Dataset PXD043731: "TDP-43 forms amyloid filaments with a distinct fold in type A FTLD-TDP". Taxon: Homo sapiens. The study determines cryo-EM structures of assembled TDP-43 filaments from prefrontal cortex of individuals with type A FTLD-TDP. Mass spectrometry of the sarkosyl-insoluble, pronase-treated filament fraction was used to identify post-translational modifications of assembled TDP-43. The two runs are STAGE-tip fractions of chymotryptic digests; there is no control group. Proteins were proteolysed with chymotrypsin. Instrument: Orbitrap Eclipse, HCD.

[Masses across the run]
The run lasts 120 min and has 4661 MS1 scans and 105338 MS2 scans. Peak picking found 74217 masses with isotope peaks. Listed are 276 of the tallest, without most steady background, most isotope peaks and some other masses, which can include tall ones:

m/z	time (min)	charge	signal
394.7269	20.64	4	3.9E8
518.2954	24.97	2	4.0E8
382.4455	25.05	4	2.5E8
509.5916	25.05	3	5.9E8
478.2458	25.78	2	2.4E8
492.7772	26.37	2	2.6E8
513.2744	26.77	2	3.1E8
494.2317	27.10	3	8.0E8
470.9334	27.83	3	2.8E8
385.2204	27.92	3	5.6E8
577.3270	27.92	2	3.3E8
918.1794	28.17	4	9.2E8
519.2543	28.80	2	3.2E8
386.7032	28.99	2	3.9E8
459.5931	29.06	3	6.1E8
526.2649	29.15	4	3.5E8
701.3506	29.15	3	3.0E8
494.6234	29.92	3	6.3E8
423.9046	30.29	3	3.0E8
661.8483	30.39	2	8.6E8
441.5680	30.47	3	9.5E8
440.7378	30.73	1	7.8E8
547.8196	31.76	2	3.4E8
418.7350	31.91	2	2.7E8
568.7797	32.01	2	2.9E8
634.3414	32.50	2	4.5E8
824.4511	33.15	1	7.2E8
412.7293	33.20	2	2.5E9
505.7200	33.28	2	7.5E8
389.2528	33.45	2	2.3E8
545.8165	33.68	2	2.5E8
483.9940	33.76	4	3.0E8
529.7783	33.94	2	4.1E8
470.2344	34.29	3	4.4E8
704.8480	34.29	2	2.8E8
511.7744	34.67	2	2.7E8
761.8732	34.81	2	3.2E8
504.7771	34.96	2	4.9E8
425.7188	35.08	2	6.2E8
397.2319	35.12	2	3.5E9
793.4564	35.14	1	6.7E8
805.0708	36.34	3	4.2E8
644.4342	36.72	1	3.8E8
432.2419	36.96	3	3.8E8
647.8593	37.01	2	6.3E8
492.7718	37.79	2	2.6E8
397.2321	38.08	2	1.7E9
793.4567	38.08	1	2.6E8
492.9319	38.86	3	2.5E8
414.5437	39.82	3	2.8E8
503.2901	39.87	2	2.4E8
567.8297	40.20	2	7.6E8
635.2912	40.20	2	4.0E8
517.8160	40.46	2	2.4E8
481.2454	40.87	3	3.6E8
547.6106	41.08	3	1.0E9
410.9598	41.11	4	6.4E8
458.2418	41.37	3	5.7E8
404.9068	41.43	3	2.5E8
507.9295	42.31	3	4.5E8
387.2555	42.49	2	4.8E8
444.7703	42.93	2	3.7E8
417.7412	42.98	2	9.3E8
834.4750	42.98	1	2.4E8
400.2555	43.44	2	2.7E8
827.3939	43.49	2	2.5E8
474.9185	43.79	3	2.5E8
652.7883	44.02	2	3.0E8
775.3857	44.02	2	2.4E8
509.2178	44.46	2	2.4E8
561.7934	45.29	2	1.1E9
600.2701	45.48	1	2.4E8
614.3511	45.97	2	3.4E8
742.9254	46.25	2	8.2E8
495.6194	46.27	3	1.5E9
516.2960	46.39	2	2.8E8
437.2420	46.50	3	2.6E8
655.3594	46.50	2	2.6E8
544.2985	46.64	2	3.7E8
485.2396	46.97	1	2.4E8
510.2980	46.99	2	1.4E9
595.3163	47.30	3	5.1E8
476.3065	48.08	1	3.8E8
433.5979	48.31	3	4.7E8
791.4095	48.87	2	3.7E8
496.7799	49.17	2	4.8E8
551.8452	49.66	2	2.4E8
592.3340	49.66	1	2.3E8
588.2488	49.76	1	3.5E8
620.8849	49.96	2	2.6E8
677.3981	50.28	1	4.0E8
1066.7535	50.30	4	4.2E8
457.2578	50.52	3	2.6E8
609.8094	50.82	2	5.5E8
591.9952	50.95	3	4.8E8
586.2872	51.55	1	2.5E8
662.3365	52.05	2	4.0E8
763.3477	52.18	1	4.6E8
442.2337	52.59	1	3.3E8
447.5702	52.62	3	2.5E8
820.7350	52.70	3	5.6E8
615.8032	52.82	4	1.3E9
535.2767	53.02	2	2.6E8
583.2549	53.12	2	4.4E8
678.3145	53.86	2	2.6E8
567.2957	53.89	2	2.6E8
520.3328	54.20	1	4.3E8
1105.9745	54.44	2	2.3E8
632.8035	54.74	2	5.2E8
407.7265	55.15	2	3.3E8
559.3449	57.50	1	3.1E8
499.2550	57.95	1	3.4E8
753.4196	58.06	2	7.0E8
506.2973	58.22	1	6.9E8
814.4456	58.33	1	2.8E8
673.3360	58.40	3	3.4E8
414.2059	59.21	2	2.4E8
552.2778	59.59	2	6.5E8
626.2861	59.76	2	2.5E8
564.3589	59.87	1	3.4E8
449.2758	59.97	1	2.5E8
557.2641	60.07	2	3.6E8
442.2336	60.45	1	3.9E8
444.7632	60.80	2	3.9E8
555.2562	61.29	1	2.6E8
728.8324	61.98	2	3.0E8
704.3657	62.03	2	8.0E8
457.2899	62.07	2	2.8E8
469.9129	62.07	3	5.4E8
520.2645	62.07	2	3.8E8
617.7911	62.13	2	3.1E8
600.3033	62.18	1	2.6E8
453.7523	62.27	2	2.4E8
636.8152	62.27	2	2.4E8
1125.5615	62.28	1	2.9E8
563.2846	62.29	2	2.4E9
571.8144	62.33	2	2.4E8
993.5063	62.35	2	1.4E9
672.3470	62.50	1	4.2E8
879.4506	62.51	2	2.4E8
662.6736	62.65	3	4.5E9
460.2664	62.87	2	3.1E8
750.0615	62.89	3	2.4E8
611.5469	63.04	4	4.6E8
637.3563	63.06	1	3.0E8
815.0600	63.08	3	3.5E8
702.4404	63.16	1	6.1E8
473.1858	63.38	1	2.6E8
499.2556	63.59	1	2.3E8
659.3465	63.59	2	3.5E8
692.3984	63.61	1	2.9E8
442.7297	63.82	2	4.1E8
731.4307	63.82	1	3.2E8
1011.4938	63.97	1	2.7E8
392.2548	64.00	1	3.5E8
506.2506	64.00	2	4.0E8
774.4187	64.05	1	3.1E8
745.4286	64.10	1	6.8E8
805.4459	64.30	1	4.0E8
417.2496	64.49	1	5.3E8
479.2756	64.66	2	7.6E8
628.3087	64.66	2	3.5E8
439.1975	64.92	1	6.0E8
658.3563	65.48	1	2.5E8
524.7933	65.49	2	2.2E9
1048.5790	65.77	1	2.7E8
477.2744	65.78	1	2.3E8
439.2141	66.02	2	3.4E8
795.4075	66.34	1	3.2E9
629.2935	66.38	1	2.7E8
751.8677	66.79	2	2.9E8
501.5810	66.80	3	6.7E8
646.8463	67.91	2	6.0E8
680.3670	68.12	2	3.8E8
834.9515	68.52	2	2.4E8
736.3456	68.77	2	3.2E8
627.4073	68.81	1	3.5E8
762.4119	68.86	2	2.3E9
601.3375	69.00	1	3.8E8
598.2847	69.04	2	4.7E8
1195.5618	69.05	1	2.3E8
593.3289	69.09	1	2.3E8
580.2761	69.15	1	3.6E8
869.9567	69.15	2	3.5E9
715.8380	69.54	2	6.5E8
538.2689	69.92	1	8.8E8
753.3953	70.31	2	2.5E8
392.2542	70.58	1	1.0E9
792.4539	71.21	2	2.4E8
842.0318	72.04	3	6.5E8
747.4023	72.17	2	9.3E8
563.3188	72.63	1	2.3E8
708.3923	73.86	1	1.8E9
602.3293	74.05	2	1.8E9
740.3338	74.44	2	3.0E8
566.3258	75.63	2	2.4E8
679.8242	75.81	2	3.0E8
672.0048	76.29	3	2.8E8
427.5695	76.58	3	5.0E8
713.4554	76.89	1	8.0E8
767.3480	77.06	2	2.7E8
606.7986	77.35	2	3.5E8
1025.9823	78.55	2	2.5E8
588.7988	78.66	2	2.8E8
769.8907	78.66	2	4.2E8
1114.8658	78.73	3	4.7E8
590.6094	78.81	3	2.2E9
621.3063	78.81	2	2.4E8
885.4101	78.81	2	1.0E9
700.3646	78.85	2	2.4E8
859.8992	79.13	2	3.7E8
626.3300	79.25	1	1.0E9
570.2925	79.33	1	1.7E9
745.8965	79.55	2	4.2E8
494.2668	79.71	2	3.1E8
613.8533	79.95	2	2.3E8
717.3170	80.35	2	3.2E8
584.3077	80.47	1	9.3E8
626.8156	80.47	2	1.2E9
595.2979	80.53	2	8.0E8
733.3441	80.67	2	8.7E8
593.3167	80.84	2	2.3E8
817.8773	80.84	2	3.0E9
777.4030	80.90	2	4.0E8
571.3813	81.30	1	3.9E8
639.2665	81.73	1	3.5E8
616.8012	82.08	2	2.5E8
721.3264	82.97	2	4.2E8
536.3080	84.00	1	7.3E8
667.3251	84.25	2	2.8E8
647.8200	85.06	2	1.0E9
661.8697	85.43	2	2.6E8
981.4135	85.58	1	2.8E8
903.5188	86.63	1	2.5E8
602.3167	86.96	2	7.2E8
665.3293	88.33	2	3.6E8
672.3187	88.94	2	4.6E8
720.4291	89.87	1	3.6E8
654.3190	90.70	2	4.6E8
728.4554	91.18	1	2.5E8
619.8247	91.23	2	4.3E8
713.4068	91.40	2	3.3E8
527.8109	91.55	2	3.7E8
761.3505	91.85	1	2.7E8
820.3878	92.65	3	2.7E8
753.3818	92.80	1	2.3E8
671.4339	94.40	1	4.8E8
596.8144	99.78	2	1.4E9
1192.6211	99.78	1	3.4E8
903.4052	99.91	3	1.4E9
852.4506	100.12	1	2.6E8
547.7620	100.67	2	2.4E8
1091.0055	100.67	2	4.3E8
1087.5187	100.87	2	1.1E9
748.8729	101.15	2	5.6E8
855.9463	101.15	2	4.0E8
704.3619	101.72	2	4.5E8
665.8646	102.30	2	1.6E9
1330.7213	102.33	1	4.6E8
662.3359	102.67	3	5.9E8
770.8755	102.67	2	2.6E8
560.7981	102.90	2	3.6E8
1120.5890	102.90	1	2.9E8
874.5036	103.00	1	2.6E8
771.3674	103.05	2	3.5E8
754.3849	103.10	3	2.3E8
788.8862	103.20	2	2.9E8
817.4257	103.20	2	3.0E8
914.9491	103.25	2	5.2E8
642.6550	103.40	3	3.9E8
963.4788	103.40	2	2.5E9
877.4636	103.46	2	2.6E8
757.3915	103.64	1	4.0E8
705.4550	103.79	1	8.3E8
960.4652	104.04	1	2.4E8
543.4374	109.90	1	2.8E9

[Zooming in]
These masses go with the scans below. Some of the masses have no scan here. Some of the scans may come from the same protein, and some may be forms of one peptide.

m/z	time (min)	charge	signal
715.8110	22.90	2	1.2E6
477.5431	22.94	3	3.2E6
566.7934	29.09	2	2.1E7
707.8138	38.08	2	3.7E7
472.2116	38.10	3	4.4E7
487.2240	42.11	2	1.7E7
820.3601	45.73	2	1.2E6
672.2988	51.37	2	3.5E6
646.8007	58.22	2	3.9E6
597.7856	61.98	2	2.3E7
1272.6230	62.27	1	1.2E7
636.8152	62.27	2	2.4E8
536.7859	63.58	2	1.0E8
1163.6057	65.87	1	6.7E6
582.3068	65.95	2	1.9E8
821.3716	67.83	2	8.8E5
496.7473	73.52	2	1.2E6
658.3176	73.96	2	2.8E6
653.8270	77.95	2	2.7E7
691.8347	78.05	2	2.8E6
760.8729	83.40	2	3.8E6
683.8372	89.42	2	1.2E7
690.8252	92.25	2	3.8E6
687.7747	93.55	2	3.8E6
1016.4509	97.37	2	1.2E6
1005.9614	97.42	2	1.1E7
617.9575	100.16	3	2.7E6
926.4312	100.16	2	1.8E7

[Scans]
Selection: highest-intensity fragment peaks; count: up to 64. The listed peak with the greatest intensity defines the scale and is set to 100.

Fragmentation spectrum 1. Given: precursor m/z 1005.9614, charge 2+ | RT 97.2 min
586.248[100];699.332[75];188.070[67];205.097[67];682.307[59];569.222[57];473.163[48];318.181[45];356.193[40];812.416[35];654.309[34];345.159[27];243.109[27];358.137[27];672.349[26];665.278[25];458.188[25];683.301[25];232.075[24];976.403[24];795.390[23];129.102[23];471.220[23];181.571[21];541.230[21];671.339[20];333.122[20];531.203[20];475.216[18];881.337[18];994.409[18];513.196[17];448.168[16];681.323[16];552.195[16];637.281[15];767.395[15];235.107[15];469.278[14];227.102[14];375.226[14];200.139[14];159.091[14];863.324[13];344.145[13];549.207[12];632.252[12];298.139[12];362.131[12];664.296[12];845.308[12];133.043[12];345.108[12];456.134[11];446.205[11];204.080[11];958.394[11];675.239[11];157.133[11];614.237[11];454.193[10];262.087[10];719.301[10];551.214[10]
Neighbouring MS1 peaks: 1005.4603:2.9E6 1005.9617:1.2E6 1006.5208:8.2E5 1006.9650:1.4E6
Suggested sequence: LDDNQIITSSGDTTC(+57.02)ALW isolated at M+1
Chance of being right: 0.90
Protein: Guanine nucleotide-binding protein G(I)/G(S)/G(T) subunit beta-2 (GNB2, P62879)
Labelled peaks: 133.04 = imm C(cam), 159.09 = imm W, 205.10 = y1, 318.18 = y2, 333.12 = int TC(+57.02)A, 344.15 = b3, 345.16 = int C(+57.02)AL, 356.19 = int NQI, 358.14 = int DNQ, 446.21 = int TC(+57.02)AL, 458.19 = b4, 469.28 = int NQII, 471.22 = int DNQI, 473.16 = int DDNQ, 569.22 = b5-NH3, 586.25 = b5, 671.34 = a6, 681.32 = b6-H2O, 682.31 = b6-NH3, 699.33 = b6, 795.39 = b7-NH3, 812.42 = b7

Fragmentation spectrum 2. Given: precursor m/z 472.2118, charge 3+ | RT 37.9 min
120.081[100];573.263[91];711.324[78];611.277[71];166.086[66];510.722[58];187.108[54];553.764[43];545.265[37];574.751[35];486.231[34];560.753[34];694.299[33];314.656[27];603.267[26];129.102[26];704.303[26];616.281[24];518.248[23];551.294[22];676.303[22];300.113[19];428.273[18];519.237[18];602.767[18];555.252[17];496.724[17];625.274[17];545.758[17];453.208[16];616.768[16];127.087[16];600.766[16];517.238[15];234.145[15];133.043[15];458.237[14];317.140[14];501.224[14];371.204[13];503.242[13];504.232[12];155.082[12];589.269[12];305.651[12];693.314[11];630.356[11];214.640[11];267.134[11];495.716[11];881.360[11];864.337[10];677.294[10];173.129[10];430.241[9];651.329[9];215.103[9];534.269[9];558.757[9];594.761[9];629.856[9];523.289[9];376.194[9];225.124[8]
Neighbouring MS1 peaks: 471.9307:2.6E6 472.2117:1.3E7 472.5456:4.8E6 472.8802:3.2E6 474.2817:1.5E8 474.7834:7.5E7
Suggested sequence: DVRDSMC(+57.02)RQTF
Chance of being right: 0.99
Protein: Guanine nucleotide-binding protein G(I)/G(S)/G(T) subunit beta-2 (GNB2, P62879)
Labelled peaks: 120.08 = imm F, 133.04 = imm C(cam), 166.09 = y1, 187.11 = a2, 215.10 = b2, 267.13 = y2, 317.14 = int C(+57.02)R, 371.20 = b3, 458.24 = a4, 486.23 = b4, 510.72 = b8++, 534.27 = y4-NH3, 545.27 = a5, 551.29 = y4, 555.25 = b5-H2O, 573.26 = b5, 574.75 = b9++, 600.77 = y9++, 625.27 = b10++, 676.30 = a6, 693.31 = y5-H2O, 694.30 = y5-NH3, 704.30 = b6, 711.32 = y5, 864.34 = b7

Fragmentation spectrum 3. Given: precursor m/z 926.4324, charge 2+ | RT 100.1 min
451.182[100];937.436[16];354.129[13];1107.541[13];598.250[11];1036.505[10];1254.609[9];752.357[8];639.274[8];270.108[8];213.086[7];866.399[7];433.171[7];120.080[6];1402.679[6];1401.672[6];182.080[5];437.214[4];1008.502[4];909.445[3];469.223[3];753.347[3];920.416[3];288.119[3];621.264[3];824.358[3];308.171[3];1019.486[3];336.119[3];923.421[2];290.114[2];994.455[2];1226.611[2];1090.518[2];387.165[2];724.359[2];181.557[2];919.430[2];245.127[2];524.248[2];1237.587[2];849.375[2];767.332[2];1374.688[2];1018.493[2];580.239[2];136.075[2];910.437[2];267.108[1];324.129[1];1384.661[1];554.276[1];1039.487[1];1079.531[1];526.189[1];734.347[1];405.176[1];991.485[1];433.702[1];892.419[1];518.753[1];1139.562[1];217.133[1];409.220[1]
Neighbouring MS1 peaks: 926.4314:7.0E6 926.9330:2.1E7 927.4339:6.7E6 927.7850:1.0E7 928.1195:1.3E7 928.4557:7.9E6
Suggested sequence: IGHESDINAVAFFPN(+0.98)GY
Chance of being right: 0.95
Protein: Guanine nucleotide-binding protein G(I)/G(S)/G(T) subunit beta-2 (GNB2, P62879)
Labelled peaks: 120.08 = imm F, 136.08 = imm Y, 182.08 = y1, 213.09 = int PN(+0.98), 217.13 = int FP-CO, 245.13 = int FP, 267.11 = int HE, 270.11 = int PN(+0.98)G, 308.17 = b3, 324.13 = int GHE, 336.12 = y3-H2O, 354.13 = y3, 409.22 = a4, 433.17 = y4-H2O, 433.70 = b8++, 437.21 = b4, 451.18 = y4, 469.22 = b9++, 518.75 = b10++, 524.25 = b5, 554.28 = b11++, 598.25 = y5, 621.26 = b6-H2O, 639.27 = b6, 724.36 = a7, 734.35 = b7-H2O, 752.36 = b7, 849.38 = b8-NH3, 866.40 = b8, 909.45 = a9, 919.43 = b9-H2O, 920.42 = b9-NH3, 937.44 = b9, 1018.49 = b10-H2O, 1019.49 = b10-NH3, 1036.51 = b10, 1090.52 = b11-NH3, 1107.54 = b11, 1226.61 = a12, 1237.59 = b12-NH3, 1254.61 = b12, 1384.66 = b13-NH3, 1401.67 = b13, 1402.68 = b13 iso1

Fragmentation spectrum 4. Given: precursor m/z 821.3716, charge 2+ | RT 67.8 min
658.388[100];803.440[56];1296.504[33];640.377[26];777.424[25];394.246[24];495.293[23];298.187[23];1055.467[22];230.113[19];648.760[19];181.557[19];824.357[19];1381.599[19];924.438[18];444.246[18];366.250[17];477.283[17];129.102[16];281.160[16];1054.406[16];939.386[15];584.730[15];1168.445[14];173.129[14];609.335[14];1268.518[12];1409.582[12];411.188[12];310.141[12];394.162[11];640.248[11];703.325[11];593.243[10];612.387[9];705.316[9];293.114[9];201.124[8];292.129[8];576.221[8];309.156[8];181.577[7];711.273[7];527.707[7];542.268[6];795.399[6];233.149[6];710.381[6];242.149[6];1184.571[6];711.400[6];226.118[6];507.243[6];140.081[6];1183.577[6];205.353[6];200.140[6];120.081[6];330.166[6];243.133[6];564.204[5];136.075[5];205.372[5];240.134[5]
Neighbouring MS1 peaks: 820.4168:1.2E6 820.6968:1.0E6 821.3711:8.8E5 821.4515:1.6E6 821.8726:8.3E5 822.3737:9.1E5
Suggested sequence: SC(+57.02)C(+57.02)RFLDDNQIIT
Chance of being right: 0.99
Protein: Guanine nucleotide-binding protein G(I)/G(S)/G(T) subunit beta-2 (GNB2, P62879)
Labelled peaks: 120.08 = imm F, 233.15 = y2, 527.71 = b8++, 564.20 = b4, 576.22 = b9-NH3++, 584.73 = b9++, 640.25 = b10-NH3++, 648.76 = b10++, 711.27 = b5, 824.36 = b6, 939.39 = b7, 1054.41 = b8, 1168.45 = b9, 1268.52 = a10, 1296.50 = b10, 1381.60 = a11, 1409.58 = b11

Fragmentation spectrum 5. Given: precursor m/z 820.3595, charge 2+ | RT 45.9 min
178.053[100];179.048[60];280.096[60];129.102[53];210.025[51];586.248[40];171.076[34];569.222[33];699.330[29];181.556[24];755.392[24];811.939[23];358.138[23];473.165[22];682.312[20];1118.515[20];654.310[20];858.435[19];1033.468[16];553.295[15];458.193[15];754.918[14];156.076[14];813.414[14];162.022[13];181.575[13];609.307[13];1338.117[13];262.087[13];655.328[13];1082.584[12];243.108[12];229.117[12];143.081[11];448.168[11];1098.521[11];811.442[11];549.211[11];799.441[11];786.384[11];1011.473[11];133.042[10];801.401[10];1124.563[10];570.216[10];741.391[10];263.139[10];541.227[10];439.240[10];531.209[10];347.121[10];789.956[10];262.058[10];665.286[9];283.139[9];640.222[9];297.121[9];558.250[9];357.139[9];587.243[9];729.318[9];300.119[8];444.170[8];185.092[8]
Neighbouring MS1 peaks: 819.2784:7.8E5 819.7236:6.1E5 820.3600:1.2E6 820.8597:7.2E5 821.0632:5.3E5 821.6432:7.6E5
Suggested sequence: LDDNQIITSSGDTTC(+57.02)
Chance of being right: 0.99
Protein: Guanine nucleotide-binding protein G(I)/G(S)/G(T) subunit beta-2 (GNB2, P62879)
Labelled peaks: 133.04 = imm C(cam), 179.05 = y1, 229.12 = b2, 262.09 = y2-H2O, 280.10 = y2, 347.12 = int SSGD, 358.14 = int DNQ, 458.19 = b4, 473.17 = int DDNQ, 558.25 = a5, 569.22 = b5-NH3, 586.25 = b5, 640.22 = y6, 682.31 = b6-NH3, 699.33 = b6

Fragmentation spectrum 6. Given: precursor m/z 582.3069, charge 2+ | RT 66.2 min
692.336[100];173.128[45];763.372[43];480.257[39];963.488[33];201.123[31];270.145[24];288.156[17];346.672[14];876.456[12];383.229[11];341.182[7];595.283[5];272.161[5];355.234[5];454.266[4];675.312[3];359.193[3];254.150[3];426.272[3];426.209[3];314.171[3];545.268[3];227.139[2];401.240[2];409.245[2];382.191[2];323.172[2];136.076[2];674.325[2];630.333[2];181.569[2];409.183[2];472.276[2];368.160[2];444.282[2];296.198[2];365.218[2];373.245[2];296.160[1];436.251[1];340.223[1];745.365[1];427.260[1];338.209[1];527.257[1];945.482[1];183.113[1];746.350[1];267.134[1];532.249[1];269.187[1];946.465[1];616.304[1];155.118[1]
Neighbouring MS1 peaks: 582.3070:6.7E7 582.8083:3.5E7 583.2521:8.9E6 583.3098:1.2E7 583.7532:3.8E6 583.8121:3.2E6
Suggested sequence: SLSLAPDGRTF
Chance of being right: 0.99
Protein: Guanine nucleotide-binding protein G(I)/G(S)/G(T) subunit beta-2 (GNB2, P62879)
Labelled peaks: 173.13 = a2, 183.11 = b2-H2O, 201.12 = b2, 254.15 = int SLA-H2O, 267.13 = y2, 270.15 = b3-H2O, 272.16 = int SLA, 288.16 = b3, 346.67 = y6++, 373.25 = a4, 382.19 = y7++, 383.23 = b4-H2O, 401.24 = b4, 426.21 = int PDGR, 444.28 = a5, 454.27 = b5-H2O, 472.28 = b5, 480.26 = y4, 527.26 = int PDGRT, 595.28 = y5, 674.33 = y6-H2O, 675.31 = y6-NH3, 692.34 = y6, 745.37 = y7-H2O, 746.35 = y7-NH3, 763.37 = y7, 876.46 = y8, 945.48 = y9-H2O, 946.47 = y9-NH3, 963.49 = y9

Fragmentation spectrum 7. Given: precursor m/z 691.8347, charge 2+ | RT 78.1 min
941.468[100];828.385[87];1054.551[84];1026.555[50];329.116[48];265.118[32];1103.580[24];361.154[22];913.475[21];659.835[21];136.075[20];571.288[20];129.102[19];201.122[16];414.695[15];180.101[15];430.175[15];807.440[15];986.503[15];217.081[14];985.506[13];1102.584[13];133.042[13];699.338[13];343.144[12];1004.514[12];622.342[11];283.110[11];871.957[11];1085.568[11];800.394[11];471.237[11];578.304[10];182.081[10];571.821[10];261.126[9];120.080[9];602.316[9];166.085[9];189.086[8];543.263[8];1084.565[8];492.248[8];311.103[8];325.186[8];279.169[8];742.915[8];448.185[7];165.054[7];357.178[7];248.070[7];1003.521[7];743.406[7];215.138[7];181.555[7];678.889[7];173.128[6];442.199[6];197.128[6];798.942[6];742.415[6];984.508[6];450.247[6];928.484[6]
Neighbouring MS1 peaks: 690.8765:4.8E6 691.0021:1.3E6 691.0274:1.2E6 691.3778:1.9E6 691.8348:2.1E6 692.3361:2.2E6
Suggested sequence: DLRADQELLM(+15.99)Y
Chance of being right: 0.99
Protein: Guanine nucleotide-binding protein G(I)/G(S)/G(T) subunit beta-2 (GNB2, P62879)
Labelled peaks: 136.08 = imm Y, 182.08 = y1, 201.12 = a2, 261.13 = int LM(+15.99), 265.12 = y2-CH4SO, 311.10 = y2-H2O, 329.12 = y2, 414.70 = b7++, 442.20 = y3, 471.24 = b8++, 571.29 = b5, 659.84 = precursor-CH4SO++, 699.34 = b6, 800.39 = a7, 828.39 = b7, 913.48 = a8, 941.47 = b8, 1026.56 = a9, 1054.55 = b9

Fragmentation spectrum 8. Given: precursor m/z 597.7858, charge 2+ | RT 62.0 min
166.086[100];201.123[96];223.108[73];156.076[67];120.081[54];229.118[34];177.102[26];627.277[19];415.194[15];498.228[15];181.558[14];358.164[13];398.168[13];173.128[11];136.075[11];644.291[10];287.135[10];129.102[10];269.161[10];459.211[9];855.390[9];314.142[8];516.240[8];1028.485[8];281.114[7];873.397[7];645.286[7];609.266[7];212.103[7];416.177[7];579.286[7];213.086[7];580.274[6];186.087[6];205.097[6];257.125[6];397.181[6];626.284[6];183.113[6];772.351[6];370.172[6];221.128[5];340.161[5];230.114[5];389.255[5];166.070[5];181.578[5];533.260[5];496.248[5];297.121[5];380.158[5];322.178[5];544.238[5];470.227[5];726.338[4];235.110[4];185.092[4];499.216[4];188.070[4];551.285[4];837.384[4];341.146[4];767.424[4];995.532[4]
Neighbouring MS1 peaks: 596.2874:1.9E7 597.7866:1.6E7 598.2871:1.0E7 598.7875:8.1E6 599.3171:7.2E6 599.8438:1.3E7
Suggested sequence: DIETGQQTVGF
Chance of being right: 0.99
Protein: Guanine nucleotide-binding protein G(I)/G(S)/G(T) subunit beta-2 (GNB2, P62879)
Labelled peaks: 120.08 = imm F, 166.09 = y1, 186.09 = int GQ, 201.12 = a2, 205.10 = y2-H2O, 212.10 = int QT-H2O, 223.11 = y2, 229.12 = b2, 230.11 = int QT, 257.13 = int QQ, 287.14 = int TGQ, 322.18 = y3, 358.16 = b3, 415.19 = int TGQQ, 416.18 = int ETGQ, 459.21 = b4, 498.23 = b5-H2O, 516.24 = b5, 551.29 = y5, 626.28 = b6-H2O, 644.29 = b6, 772.35 = b7, 855.39 = b8-H2O, 873.40 = b8

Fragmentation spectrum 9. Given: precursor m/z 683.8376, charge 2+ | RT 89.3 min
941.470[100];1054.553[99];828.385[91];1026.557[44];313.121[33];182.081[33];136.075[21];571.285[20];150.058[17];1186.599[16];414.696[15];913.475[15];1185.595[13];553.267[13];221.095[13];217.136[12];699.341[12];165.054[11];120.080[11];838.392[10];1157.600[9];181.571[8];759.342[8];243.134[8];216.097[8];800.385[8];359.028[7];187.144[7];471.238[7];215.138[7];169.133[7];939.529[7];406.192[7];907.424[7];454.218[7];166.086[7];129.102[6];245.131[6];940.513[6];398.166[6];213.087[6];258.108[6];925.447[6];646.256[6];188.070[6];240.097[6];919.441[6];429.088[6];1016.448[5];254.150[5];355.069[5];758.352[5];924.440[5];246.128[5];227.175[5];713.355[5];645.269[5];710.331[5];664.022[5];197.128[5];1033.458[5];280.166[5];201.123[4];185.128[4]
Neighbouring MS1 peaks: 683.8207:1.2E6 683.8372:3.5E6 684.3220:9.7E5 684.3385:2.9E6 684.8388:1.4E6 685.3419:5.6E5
Compared with scan 7, the neutral mass is about 15.99 Da lighter. Shared peaks include that scan's b5, b6, b7, b7++, b8, b8++, b9 and y1. Moved by the same mass: scan 7's y2 to 313.12.
Suggested sequence: DLRADQELLMY
Chance of being right: 0.99
Protein: Guanine nucleotide-binding protein G(I)/G(S)/G(T) subunit beta-2 (GNB2, P62879)
Labelled peaks: 136.08 = imm Y, 182.08 = y1, 201.12 = a2, 215.14 = int EL-CO, 217.14 = int LM-CO, 227.18 = int LL, 240.10 = int QE-H2O, 243.13 = int EL, 245.13 = int LM, 258.11 = int QE, 313.12 = y2, 414.70 = b7++, 471.24 = b8++, 571.29 = b5, 699.34 = b6, 800.39 = a7, 828.39 = b7, 913.48 = a8, 924.44 = b8-NH3, 941.47 = b8, 1026.56 = a9, 1054.55 = b9, 1157.60 = a10, 1185.60 = b10, 1186.60 = b10 iso1

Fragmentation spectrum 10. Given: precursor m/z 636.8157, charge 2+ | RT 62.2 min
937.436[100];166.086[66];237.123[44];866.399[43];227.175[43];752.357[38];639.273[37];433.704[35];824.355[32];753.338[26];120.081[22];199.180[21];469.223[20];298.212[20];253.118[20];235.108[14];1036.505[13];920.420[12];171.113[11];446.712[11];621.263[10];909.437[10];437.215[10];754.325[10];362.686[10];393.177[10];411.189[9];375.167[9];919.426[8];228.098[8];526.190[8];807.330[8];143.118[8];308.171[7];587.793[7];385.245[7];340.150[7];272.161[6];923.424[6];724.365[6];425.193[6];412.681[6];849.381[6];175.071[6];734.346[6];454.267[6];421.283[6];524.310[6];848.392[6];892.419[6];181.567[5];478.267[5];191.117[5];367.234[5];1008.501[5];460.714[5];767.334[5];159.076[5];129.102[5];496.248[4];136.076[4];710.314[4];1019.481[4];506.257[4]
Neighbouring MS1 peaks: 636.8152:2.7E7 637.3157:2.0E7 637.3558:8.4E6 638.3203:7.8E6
Against scan 3, the neutral mass is about 579.23 Da lighter. Shared peaks include that scan's b4, b6, b7, b8, b8++, b9, b9++ and b10.
Suggested sequence: IGHESDINAVAF
Chance of being right: 0.99
Protein: Guanine nucleotide-binding protein G(I)/G(S)/G(T) subunit beta-2 (GNB2, P62879)
Labelled peaks: 120.08 = imm F, 143.12 = a2, 166.09 = y1, 171.11 = b2, 237.12 = y2, 308.17 = b3, 425.19 = b8-NH3++, 433.70 = b8++, 437.22 = b4, 460.71 = b9-NH3++, 469.22 = b9++, 621.26 = b6-H2O, 639.27 = b6, 724.37 = a7, 734.35 = b7-H2O, 752.36 = b7, 848.39 = b8-H2O, 849.38 = b8-NH3, 866.40 = b8, 909.44 = a9, 919.43 = b9-H2O, 937.44 = b9, 1019.48 = b10-NH3, 1036.51 = b10

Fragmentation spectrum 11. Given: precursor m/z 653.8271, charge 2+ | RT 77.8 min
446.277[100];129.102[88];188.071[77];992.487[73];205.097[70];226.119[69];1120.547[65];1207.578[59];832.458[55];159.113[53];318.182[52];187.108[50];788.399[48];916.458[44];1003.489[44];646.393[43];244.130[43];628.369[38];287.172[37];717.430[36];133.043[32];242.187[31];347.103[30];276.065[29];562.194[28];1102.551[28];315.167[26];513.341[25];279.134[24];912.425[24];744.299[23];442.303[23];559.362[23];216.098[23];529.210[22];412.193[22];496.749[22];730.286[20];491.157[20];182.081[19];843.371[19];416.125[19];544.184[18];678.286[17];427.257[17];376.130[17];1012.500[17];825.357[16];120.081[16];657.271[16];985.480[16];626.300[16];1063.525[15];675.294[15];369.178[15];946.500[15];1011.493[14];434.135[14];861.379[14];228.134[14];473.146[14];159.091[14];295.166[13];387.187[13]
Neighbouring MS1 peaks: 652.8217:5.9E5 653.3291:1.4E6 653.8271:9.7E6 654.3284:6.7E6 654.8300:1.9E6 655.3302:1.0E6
Suggested sequence: VSGAC(+57.02)DASIKLW
Chance of being right: 0.99
Protein: Guanine nucleotide-binding protein G(I)/G(S)/G(T) subunit beta-2 (GNB2, P62879)
Labelled peaks: 133.04 = imm C(cam), 159.09 = imm W, 159.11 = a2, 187.11 = b2, 205.10 = y1, 216.10 = int SGA, 226.12 = b3-H2O, 242.19 = int IK, 244.13 = b3, 276.07 = int C(+57.02)D, 287.17 = a4, 315.17 = b4, 318.18 = y2, 347.10 = int AC(+57.02)D, 376.13 = int SGAC(+57.02), 387.19 = int DASI, 434.14 = int C(+57.02)DAS, 442.30 = int SIKL, 446.28 = y3, 496.75 = y8++, 559.36 = y4, 646.39 = y5, 717.43 = y6, 730.29 = b8-H2O, 832.46 = y7, 843.37 = b9-H2O, 861.38 = b9, 992.49 = y8, 1063.53 = y9, 1102.55 = b11, 1120.55 = y10, 1207.58 = y11

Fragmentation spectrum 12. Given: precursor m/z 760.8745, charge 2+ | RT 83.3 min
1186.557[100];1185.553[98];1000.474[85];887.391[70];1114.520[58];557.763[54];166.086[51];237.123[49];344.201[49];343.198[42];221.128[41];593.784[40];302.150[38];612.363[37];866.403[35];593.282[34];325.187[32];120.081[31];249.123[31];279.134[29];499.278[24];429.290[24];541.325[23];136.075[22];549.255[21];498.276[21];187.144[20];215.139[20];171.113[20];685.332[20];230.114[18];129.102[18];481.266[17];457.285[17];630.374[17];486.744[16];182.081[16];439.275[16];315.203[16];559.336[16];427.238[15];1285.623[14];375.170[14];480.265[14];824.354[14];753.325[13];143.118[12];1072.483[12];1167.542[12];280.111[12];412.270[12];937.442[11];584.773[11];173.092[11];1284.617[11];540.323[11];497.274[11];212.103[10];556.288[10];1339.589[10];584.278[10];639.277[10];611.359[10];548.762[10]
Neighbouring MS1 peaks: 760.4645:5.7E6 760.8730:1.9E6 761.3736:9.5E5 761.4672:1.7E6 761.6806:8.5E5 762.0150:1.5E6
Against scan 10, the neutral mass is about 248.12 Da heavier. Recurring here: scan 10's y1 and y2. Moved by the same mass: scan 10's b3 to 556.29 (b5 here), b4 to 685.33 (b6 here), b6 to 887.39 (b8 here), b7 to 1000.47 (b9 here), b8 to 1114.52 (b10 here).
Suggested sequence: TFIGHESDINAVAF
Chance of being right: 0.99
Protein: Guanine nucleotide-binding protein G(I)/G(S)/G(T) subunit beta-2 (GNB2, P62879)
Labelled peaks: 120.08 = imm F, 143.12 = int IG-CO, 166.09 = y1, 171.11 = int IG, 221.13 = a2, 237.12 = y2, 249.12 = b2, 344.20 = b3-H2O, 548.76 = b10-H2O++, 556.29 = b5, 557.76 = b10++, 584.28 = b11-H2O++, 584.77 = b11-NH3++, 593.28 = b11++, 593.78 = b11++ iso1, 685.33 = b6, 887.39 = b8, 1000.47 = b9, 1114.52 = b10, 1167.54 = b11-H2O, 1185.55 = b11, 1186.56 = b11 iso1, 1284.62 = b12, 1285.62 = b12 iso1

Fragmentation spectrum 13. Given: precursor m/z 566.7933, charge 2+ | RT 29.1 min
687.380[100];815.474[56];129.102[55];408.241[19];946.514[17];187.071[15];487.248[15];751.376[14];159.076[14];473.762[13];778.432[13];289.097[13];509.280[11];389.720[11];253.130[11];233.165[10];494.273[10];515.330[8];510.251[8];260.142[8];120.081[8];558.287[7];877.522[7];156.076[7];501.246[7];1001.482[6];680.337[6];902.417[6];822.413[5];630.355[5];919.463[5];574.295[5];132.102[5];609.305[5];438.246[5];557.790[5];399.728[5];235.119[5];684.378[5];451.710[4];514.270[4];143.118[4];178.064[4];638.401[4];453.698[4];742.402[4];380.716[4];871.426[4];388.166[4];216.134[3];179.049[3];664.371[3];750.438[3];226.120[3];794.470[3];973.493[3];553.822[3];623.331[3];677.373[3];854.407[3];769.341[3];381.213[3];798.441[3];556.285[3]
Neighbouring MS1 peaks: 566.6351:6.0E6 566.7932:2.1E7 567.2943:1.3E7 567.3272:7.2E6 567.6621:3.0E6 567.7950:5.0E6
Suggested sequence: DAMKGDRAGVL
Chance of being right: 0.99
Protein: Guanine nucleotide-binding protein G(I)/G(S)/G(T) subunit beta-2 (GNB2, P62879)
Labelled peaks: 132.10 = y1, 159.08 = a2, 187.07 = b2, 260.14 = int MK, 399.73 = y8-NH3++, 408.24 = y8++, 451.71 = b9++, 473.76 = y9++, 501.25 = b10++, 509.28 = y10++, 515.33 = y5, 557.79 = precursor-H2O++, 630.36 = y6, 687.38 = y7, 798.44 = y8-NH3, 815.47 = y8, 902.42 = b9, 946.51 = y9, 973.49 = a10, 1001.48 = b10

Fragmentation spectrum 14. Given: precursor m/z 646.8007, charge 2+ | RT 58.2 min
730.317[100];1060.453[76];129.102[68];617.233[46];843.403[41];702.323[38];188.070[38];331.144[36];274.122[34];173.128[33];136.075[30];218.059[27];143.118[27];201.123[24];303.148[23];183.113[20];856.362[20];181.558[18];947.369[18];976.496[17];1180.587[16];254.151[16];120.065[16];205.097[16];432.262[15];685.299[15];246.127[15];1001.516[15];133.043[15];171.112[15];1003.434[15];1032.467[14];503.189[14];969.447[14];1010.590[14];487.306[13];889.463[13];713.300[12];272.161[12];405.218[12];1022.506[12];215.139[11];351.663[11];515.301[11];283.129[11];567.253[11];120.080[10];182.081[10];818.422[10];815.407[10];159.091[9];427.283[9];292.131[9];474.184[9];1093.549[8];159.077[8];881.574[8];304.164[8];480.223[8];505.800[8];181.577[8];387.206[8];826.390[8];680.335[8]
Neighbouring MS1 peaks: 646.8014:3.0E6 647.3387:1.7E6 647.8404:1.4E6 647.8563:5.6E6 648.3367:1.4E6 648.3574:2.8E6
Suggested sequence: YSHDNIIC(+57.02)GIT
Chance of being right: 0.99
Protein: Guanine nucleotide-binding protein G(I)/G(S)/G(T) subunit beta-2 (GNB2, P62879) (or a close relative)
Labelled peaks: 120.07 = y1, 133.04 = imm C(cam), 136.08 = imm Y, 215.14 = y2-H2O, 272.16 = y3-H2O, 331.14 = int IC(+57.02)G, 387.21 = int IIC(+57.02), 480.22 = int HDNI, 503.19 = b4, 617.23 = b5, 702.32 = a6, 730.32 = b6, 815.41 = a7, 843.40 = b7, 1003.43 = b8, 1060.45 = b9

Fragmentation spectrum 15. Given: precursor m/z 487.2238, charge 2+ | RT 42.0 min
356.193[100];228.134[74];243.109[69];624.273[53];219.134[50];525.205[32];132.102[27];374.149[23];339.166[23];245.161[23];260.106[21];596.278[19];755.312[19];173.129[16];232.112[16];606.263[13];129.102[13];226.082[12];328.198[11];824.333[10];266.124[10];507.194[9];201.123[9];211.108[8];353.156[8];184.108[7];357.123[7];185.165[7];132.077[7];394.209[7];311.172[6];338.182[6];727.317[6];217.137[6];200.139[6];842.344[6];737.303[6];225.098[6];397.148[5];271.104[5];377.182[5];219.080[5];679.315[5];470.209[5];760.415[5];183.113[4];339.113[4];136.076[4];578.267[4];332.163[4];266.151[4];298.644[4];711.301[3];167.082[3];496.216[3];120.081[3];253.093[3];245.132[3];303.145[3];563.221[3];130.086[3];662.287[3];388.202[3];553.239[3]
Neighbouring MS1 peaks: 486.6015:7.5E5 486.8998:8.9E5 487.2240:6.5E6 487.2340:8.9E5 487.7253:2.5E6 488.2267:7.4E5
Suggested sequence: AGHSGDVMSL
Chance of being right: 0.99
Protein: Guanine nucleotide-binding protein G(I)/G(S)/G(T) subunit beta-2 (GNB2, P62879)
Labelled peaks: 132.10 = y1, 201.12 = y2-H2O, 219.13 = y2, 266.12 = b3, 332.16 = y3-H2O, 353.16 = b4, 397.15 = int HSGD, 507.19 = b6-H2O, 525.21 = b6, 596.28 = a7, 606.26 = b7-H2O, 624.27 = b7, 727.32 = a8, 737.30 = b8-H2O, 755.31 = b8, 824.33 = b9-H2O, 842.34 = b9

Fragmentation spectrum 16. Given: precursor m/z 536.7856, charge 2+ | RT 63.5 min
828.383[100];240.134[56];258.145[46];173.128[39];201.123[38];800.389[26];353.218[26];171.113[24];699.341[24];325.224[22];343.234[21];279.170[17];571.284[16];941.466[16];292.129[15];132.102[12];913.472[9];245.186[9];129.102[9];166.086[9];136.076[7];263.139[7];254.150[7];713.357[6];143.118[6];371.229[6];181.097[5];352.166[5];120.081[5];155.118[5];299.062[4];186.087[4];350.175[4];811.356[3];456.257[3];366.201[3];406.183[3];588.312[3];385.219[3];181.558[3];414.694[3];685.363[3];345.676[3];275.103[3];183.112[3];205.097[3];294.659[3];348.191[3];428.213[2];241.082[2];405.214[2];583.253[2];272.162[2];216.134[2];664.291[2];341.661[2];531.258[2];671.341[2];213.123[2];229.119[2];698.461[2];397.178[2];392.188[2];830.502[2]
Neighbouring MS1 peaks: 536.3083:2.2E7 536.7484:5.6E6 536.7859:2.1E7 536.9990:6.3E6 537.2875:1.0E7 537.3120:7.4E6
Against scan 9, this peptide measures about 294.10 Da lighter. The peaks in common include that scan's b5, b6, b7, b7++ and b8.
Suggested sequence: DLRADQELL
Chance of being right: 0.80
Lower-ranked matches: DLRADQELI (0.15)
Mass alone cannot separate the I and L versions.
Protein: Guanine nucleotide-binding protein G(I)/G(S)/G(T) subunit beta-2 (GNB2, P62879) (or a close relative)
Labelled peaks for the leading candidate: 132.10 = y1, 201.12 = a2, 229.12 = b2, 245.19 = y2, 341.66 = b6-NH3++, 350.18 = b6++, 385.22 = b3, 406.18 = b7-NH3++, 414.69 = b7++, 456.26 = b4, 571.28 = b5, 699.34 = b6, 800.39 = a7, 811.36 = b7-NH3, 828.38 = b7, 913.47 = a8, 941.47 = b8

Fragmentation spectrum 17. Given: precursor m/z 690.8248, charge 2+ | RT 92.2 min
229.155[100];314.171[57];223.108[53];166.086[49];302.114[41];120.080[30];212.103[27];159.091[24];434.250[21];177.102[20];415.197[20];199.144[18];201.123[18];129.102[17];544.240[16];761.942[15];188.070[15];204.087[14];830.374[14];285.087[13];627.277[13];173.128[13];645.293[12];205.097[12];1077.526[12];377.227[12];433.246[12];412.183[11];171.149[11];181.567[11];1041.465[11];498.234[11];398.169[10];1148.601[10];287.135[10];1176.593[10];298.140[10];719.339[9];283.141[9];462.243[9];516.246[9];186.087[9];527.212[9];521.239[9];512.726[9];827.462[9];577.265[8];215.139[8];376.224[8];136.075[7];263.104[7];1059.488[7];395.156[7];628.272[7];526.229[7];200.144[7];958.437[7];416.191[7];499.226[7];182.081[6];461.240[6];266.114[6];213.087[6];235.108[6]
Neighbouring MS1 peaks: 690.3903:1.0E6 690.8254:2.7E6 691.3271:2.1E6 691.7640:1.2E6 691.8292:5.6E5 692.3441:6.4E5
Against scan 8, this peptide measures about 186.08 Da heavier. Shared peaks include scan 8's y1 and y2. Moved by the same mass: scan 8's b2 to 415.20 (b3 here), b3 to 544.24 (b4 here), b4 to 645.29 (b5 here), b6 to 830.37 (b7 here), b7 to 958.44 (b8 here).
Suggested sequence: WDIETGQQTVGF
Chance of being right: 0.99
Protein: Guanine nucleotide-binding protein G(I)/G(S)/G(T) subunit beta-2 (GNB2, P62879)
Labelled peaks: 120.08 = imm F, 159.09 = imm W, 166.09 = y1, 205.10 = y2-H2O, 223.11 = y2, 287.14 = int TGQ, 302.11 = b2, 415.20 = b3, 516.25 = a4, 526.23 = b4-H2O, 544.24 = b4, 627.28 = b5-H2O, 645.29 = b5, 719.34 = y7-NH3, 830.37 = b7, 958.44 = b8, 1041.47 = b9-H2O, 1059.49 = b9

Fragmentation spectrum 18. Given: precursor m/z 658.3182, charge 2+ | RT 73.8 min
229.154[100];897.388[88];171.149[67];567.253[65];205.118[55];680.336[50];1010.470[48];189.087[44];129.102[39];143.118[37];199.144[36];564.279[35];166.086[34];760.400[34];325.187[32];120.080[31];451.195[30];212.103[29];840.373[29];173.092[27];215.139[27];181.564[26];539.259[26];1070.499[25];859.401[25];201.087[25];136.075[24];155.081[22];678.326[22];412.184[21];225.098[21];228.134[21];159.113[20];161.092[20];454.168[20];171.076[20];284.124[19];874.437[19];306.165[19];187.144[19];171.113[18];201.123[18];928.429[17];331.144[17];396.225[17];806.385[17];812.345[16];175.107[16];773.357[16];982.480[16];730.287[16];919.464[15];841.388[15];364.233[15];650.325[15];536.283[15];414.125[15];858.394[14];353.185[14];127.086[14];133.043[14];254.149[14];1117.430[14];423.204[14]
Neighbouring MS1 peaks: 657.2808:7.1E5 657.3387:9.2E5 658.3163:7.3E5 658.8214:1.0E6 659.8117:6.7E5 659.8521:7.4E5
Suggested sequence: SHDNIIC(+57.02)GITSV
Chance of being right: 0.99
Protein: Guanine nucleotide-binding protein G(I)/G(S)/G(T) subunit beta-2 (GNB2, P62879) (or a close relative)
Labelled peaks: 133.04 = imm C(cam), 205.12 = y2, 225.10 = b2, 306.17 = y3, 331.14 = int IC(+57.02)G, 454.17 = b4, 539.26 = a5, 567.25 = b5, 680.34 = b6, 840.37 = b7, 897.39 = b8, 982.48 = a9, 1010.47 = b9

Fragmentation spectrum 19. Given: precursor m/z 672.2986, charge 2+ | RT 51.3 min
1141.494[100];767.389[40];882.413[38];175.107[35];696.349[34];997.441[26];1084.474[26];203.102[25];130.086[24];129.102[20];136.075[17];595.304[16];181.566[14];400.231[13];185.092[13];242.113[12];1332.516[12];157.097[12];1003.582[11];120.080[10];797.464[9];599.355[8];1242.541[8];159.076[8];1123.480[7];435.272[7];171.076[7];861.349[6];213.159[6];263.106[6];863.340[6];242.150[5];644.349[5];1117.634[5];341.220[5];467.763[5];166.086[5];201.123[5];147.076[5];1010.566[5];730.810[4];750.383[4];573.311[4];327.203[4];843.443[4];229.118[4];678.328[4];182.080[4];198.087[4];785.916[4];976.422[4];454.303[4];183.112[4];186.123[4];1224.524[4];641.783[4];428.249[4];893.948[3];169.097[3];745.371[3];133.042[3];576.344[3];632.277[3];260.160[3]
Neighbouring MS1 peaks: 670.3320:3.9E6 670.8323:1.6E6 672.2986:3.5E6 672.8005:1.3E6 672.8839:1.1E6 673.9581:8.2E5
Suggested sequence: TTGSDDATC(+57.02)RLF
Chance of being right: 0.99
Protein: Guanine nucleotide-binding protein G(I)/G(S)/G(T) subunit beta-2 (GNB2, P62879)
Labelled peaks: 120.08 = imm F, 133.04 = imm C(cam), 159.08 = int TG, 166.09 = y1, 175.11 = a2, 185.09 = b2-H2O, 203.10 = b2, 242.11 = b3-H2O, 435.27 = y3, 595.30 = y4, 696.35 = y5, 767.39 = y6, 882.41 = y7, 997.44 = y8, 1084.47 = y9, 1123.48 = y10-H2O, 1141.49 = y10, 1224.52 = y11-H2O, 1242.54 = y11

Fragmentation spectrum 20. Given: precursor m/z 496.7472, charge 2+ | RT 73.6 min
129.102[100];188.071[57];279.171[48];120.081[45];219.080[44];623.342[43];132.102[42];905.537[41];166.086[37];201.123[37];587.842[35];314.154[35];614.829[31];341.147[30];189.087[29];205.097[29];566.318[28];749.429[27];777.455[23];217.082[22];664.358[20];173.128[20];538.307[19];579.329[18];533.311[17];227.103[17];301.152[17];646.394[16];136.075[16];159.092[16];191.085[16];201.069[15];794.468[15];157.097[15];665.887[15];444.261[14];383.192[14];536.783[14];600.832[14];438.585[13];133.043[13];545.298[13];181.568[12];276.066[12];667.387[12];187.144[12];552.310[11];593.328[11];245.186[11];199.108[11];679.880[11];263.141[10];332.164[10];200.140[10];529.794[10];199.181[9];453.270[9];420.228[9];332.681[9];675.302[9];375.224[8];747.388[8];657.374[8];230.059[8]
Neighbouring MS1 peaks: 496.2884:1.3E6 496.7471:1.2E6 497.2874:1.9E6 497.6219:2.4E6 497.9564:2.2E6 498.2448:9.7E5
Suggested sequence: C(+57.02)DASIKLW
Chance of being right: 0.40
Lower-ranked matches: something unlisted (0.60)
Protein: Guanine nucleotide-binding protein G(I)/G(S)/G(T) subunit beta-2 (GNB2, P62879), if the peptide is right
Labelled peaks: 133.04 = a1, 159.09 = imm W, 205.10 = y1, 276.07 = b2, 646.39 = y5, 675.30 = b6

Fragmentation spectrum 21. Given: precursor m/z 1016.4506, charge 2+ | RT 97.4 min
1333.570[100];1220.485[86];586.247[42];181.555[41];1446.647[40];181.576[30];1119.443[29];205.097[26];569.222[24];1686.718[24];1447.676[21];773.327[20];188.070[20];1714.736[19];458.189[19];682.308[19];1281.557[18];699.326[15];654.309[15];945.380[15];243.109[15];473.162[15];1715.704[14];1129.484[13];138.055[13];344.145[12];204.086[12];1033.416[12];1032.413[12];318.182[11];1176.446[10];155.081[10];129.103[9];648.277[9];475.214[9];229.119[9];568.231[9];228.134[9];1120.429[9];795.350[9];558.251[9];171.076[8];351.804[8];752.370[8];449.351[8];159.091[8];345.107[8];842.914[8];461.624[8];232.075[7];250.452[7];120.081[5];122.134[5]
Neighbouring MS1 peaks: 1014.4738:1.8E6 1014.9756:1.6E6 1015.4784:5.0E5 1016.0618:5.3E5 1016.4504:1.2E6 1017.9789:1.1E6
Against scan 5, the neutral mass is about 392.18 Da heavier. Recurring here: scan 5's b2, b4, b5 and b6. Moved by the same mass: scan 5's y6 to 1032.41 (y9 here).
Suggested sequence: LDDNQIITSSGDTTC(+57.02)ALW plus a sodium ion in place of a proton (+21.982 Da), site not determined
Chance of being right: 0.90
Protein: Guanine nucleotide-binding protein G(I)/G(S)/G(T) subunit beta-2 (GNB2, P62879)
Labelled peaks: 159.09 = imm W, 205.10 = y1, 229.12 = b2, 232.08 = int C(+57.02)A, 243.11 = int NQ, 318.18 = y2, 344.15 = b3, 458.19 = b4, 473.16 = int DDNQ, 558.25 = a5, 568.23 = b5-H2O, 569.22 = b5-NH3, 586.25 = b5, 682.31 = b6-NH3, 699.33 = b6, 945.38 = y8, 1032.41 = y9, 1033.42 = y9 iso1, 1119.44 = y10, 1220.49 = y11, 1281.56 = b12, 1333.57 = y12, 1446.65 = y13, 1686.72 = a16, 1714.74 = b16

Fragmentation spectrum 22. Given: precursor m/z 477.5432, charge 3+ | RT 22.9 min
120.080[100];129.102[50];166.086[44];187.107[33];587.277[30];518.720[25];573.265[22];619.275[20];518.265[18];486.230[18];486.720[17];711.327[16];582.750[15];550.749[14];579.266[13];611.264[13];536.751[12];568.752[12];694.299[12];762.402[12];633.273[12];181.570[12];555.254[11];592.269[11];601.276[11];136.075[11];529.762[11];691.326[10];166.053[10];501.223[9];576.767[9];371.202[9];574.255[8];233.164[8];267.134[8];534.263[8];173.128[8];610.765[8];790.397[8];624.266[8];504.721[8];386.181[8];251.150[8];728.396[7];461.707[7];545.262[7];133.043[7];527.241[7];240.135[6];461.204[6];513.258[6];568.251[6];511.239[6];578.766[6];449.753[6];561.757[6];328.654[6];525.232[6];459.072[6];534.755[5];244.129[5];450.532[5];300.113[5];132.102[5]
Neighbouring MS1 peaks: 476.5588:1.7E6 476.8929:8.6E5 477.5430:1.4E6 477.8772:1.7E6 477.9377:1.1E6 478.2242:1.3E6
Relative to scan 2, the neutral mass is about 15.99 Da heavier. The peaks in common include scan 2's b3, b4, b5, y1, y2 and y5. Shifted by that mass, divided by the ion's charge: scan 2's b8++ to 518.72, b9++ to 582.75, b10++ to 633.27.
Suggested sequence: DVRDSM(+15.99)C(+57.02)RQTF
Chance of being right: 0.99
Protein: Guanine nucleotide-binding protein G(I)/G(S)/G(T) subunit beta-2 (GNB2, P62879)
Labelled peaks: 120.08 = imm F, 133.04 = imm C(cam), 166.09 = y1, 187.11 = a2, 267.13 = y2, 371.20 = b3, 486.23 = b4, 518.72 = b8++, 534.26 = y4-NH3, 555.25 = b5-H2O, 573.27 = b5, 582.75 = b9++, 624.27 = b10-H2O++, 633.27 = b10++, 694.30 = y5-NH3, 711.33 = y5

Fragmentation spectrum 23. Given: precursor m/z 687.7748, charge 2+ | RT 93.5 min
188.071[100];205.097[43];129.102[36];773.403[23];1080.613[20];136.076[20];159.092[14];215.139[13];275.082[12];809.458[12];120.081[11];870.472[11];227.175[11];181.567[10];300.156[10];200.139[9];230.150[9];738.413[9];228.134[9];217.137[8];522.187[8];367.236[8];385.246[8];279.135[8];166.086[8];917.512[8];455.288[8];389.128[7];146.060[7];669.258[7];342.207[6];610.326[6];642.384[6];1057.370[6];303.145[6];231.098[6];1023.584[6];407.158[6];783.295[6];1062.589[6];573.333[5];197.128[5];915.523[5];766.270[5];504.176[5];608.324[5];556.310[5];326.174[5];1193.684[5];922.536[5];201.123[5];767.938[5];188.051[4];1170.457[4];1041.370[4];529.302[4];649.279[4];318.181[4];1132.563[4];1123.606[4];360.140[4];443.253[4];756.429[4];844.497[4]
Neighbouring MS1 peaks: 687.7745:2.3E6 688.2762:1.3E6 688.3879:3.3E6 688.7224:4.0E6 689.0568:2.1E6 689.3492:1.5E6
Suggested sequence: AGYDDFNC(+57.02)NIW
Chance of being right: 0.99
Protein: Guanine nucleotide-binding protein G(I)/G(S)/G(T) subunit beta-2 (GNB2, P62879)
Labelled peaks: 120.08 = imm F, 136.08 = imm Y, 159.09 = imm W, 205.10 = y1, 318.18 = y2, 389.13 = int NC(+57.02)N, 407.16 = b4, 504.18 = b5-H2O, 522.19 = b5, 669.26 = b6, 766.27 = b7-NH3, 783.30 = b7, 1057.37 = b9, 1170.46 = b10

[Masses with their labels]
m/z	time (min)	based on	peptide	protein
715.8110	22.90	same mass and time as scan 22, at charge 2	DVRDSM(+15.99)C(+57.02)RQTF	GNB2
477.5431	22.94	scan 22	DVRDSM(+15.99)C(+57.02)RQTF	GNB2
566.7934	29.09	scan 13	DAMKGDRAGVL	GNB2
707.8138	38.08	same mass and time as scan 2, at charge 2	DVRDSMC(+57.02)RQTF	GNB2
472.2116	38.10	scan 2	DVRDSMC(+57.02)RQTF	GNB2
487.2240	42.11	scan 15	AGHSGDVMSL	GNB2
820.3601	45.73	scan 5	LDDNQIITSSGDTTC(+57.02)	GNB2
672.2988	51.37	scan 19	TTGSDDATC(+57.02)RLF	GNB2
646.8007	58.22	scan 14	YSHDNIIC(+57.02)GIT	GNB2 (or a close relative)
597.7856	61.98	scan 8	DIETGQQTVGF	GNB2
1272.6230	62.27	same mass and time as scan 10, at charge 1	IGHESDINAVAF	GNB2
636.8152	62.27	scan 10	IGHESDINAVAF	GNB2
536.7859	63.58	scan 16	DLRADQELL (I or L uncertain)	GNB2 (or a close relative)
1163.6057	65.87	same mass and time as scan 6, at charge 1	SLSLAPDGRTF	GNB2
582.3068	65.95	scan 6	SLSLAPDGRTF	GNB2
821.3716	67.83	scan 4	SC(+57.02)C(+57.02)RFLDDNQIIT	GNB2
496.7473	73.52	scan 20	C(+57.02)DASIKLW (only a guess)	GNB2, if the peptide is right
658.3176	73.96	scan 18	SHDNIIC(+57.02)GITSV	GNB2 (or a close relative)
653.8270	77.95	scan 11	VSGAC(+57.02)DASIKLW	GNB2
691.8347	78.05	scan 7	DLRADQELLM(+15.99)Y	GNB2
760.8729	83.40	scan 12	TFIGHESDINAVAF	GNB2
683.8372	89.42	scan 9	DLRADQELLMY	GNB2
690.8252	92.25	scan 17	WDIETGQQTVGF	GNB2
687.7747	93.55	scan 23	AGYDDFNC(+57.02)NIW	GNB2
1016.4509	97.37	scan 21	LDDNQIITSSGDTTC(+57.02)ALW and a sodium ion in place of a proton (+21.982 Da), position not fixed by the fragments	GNB2
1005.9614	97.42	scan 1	LDDNQIITSSGDTTC(+57.02)ALW isolated at M+1	GNB2
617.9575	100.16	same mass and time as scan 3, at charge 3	IGHESDINAVAFFPN(+0.98)GY	GNB2
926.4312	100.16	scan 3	IGHESDINAVAFFPN(+0.98)GY	GNB2

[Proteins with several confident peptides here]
- Scans 1, 2, 3, 4, 5, 6, 7, 8, 9, 10, 11, 12, 13, 14, 15, 16, 17, 18, 19, 21, 22 and 23: 19 peptides of Guanine nucleotide-binding protein G(I)/G(S)/G(T) subunit beta-2 (GNB2, P62879). These scans cover residues 147-239, 242-276 and 287-308 of its 340 residues. 3 of the peptides could also come from a close relative. Scan 20 may belong here too.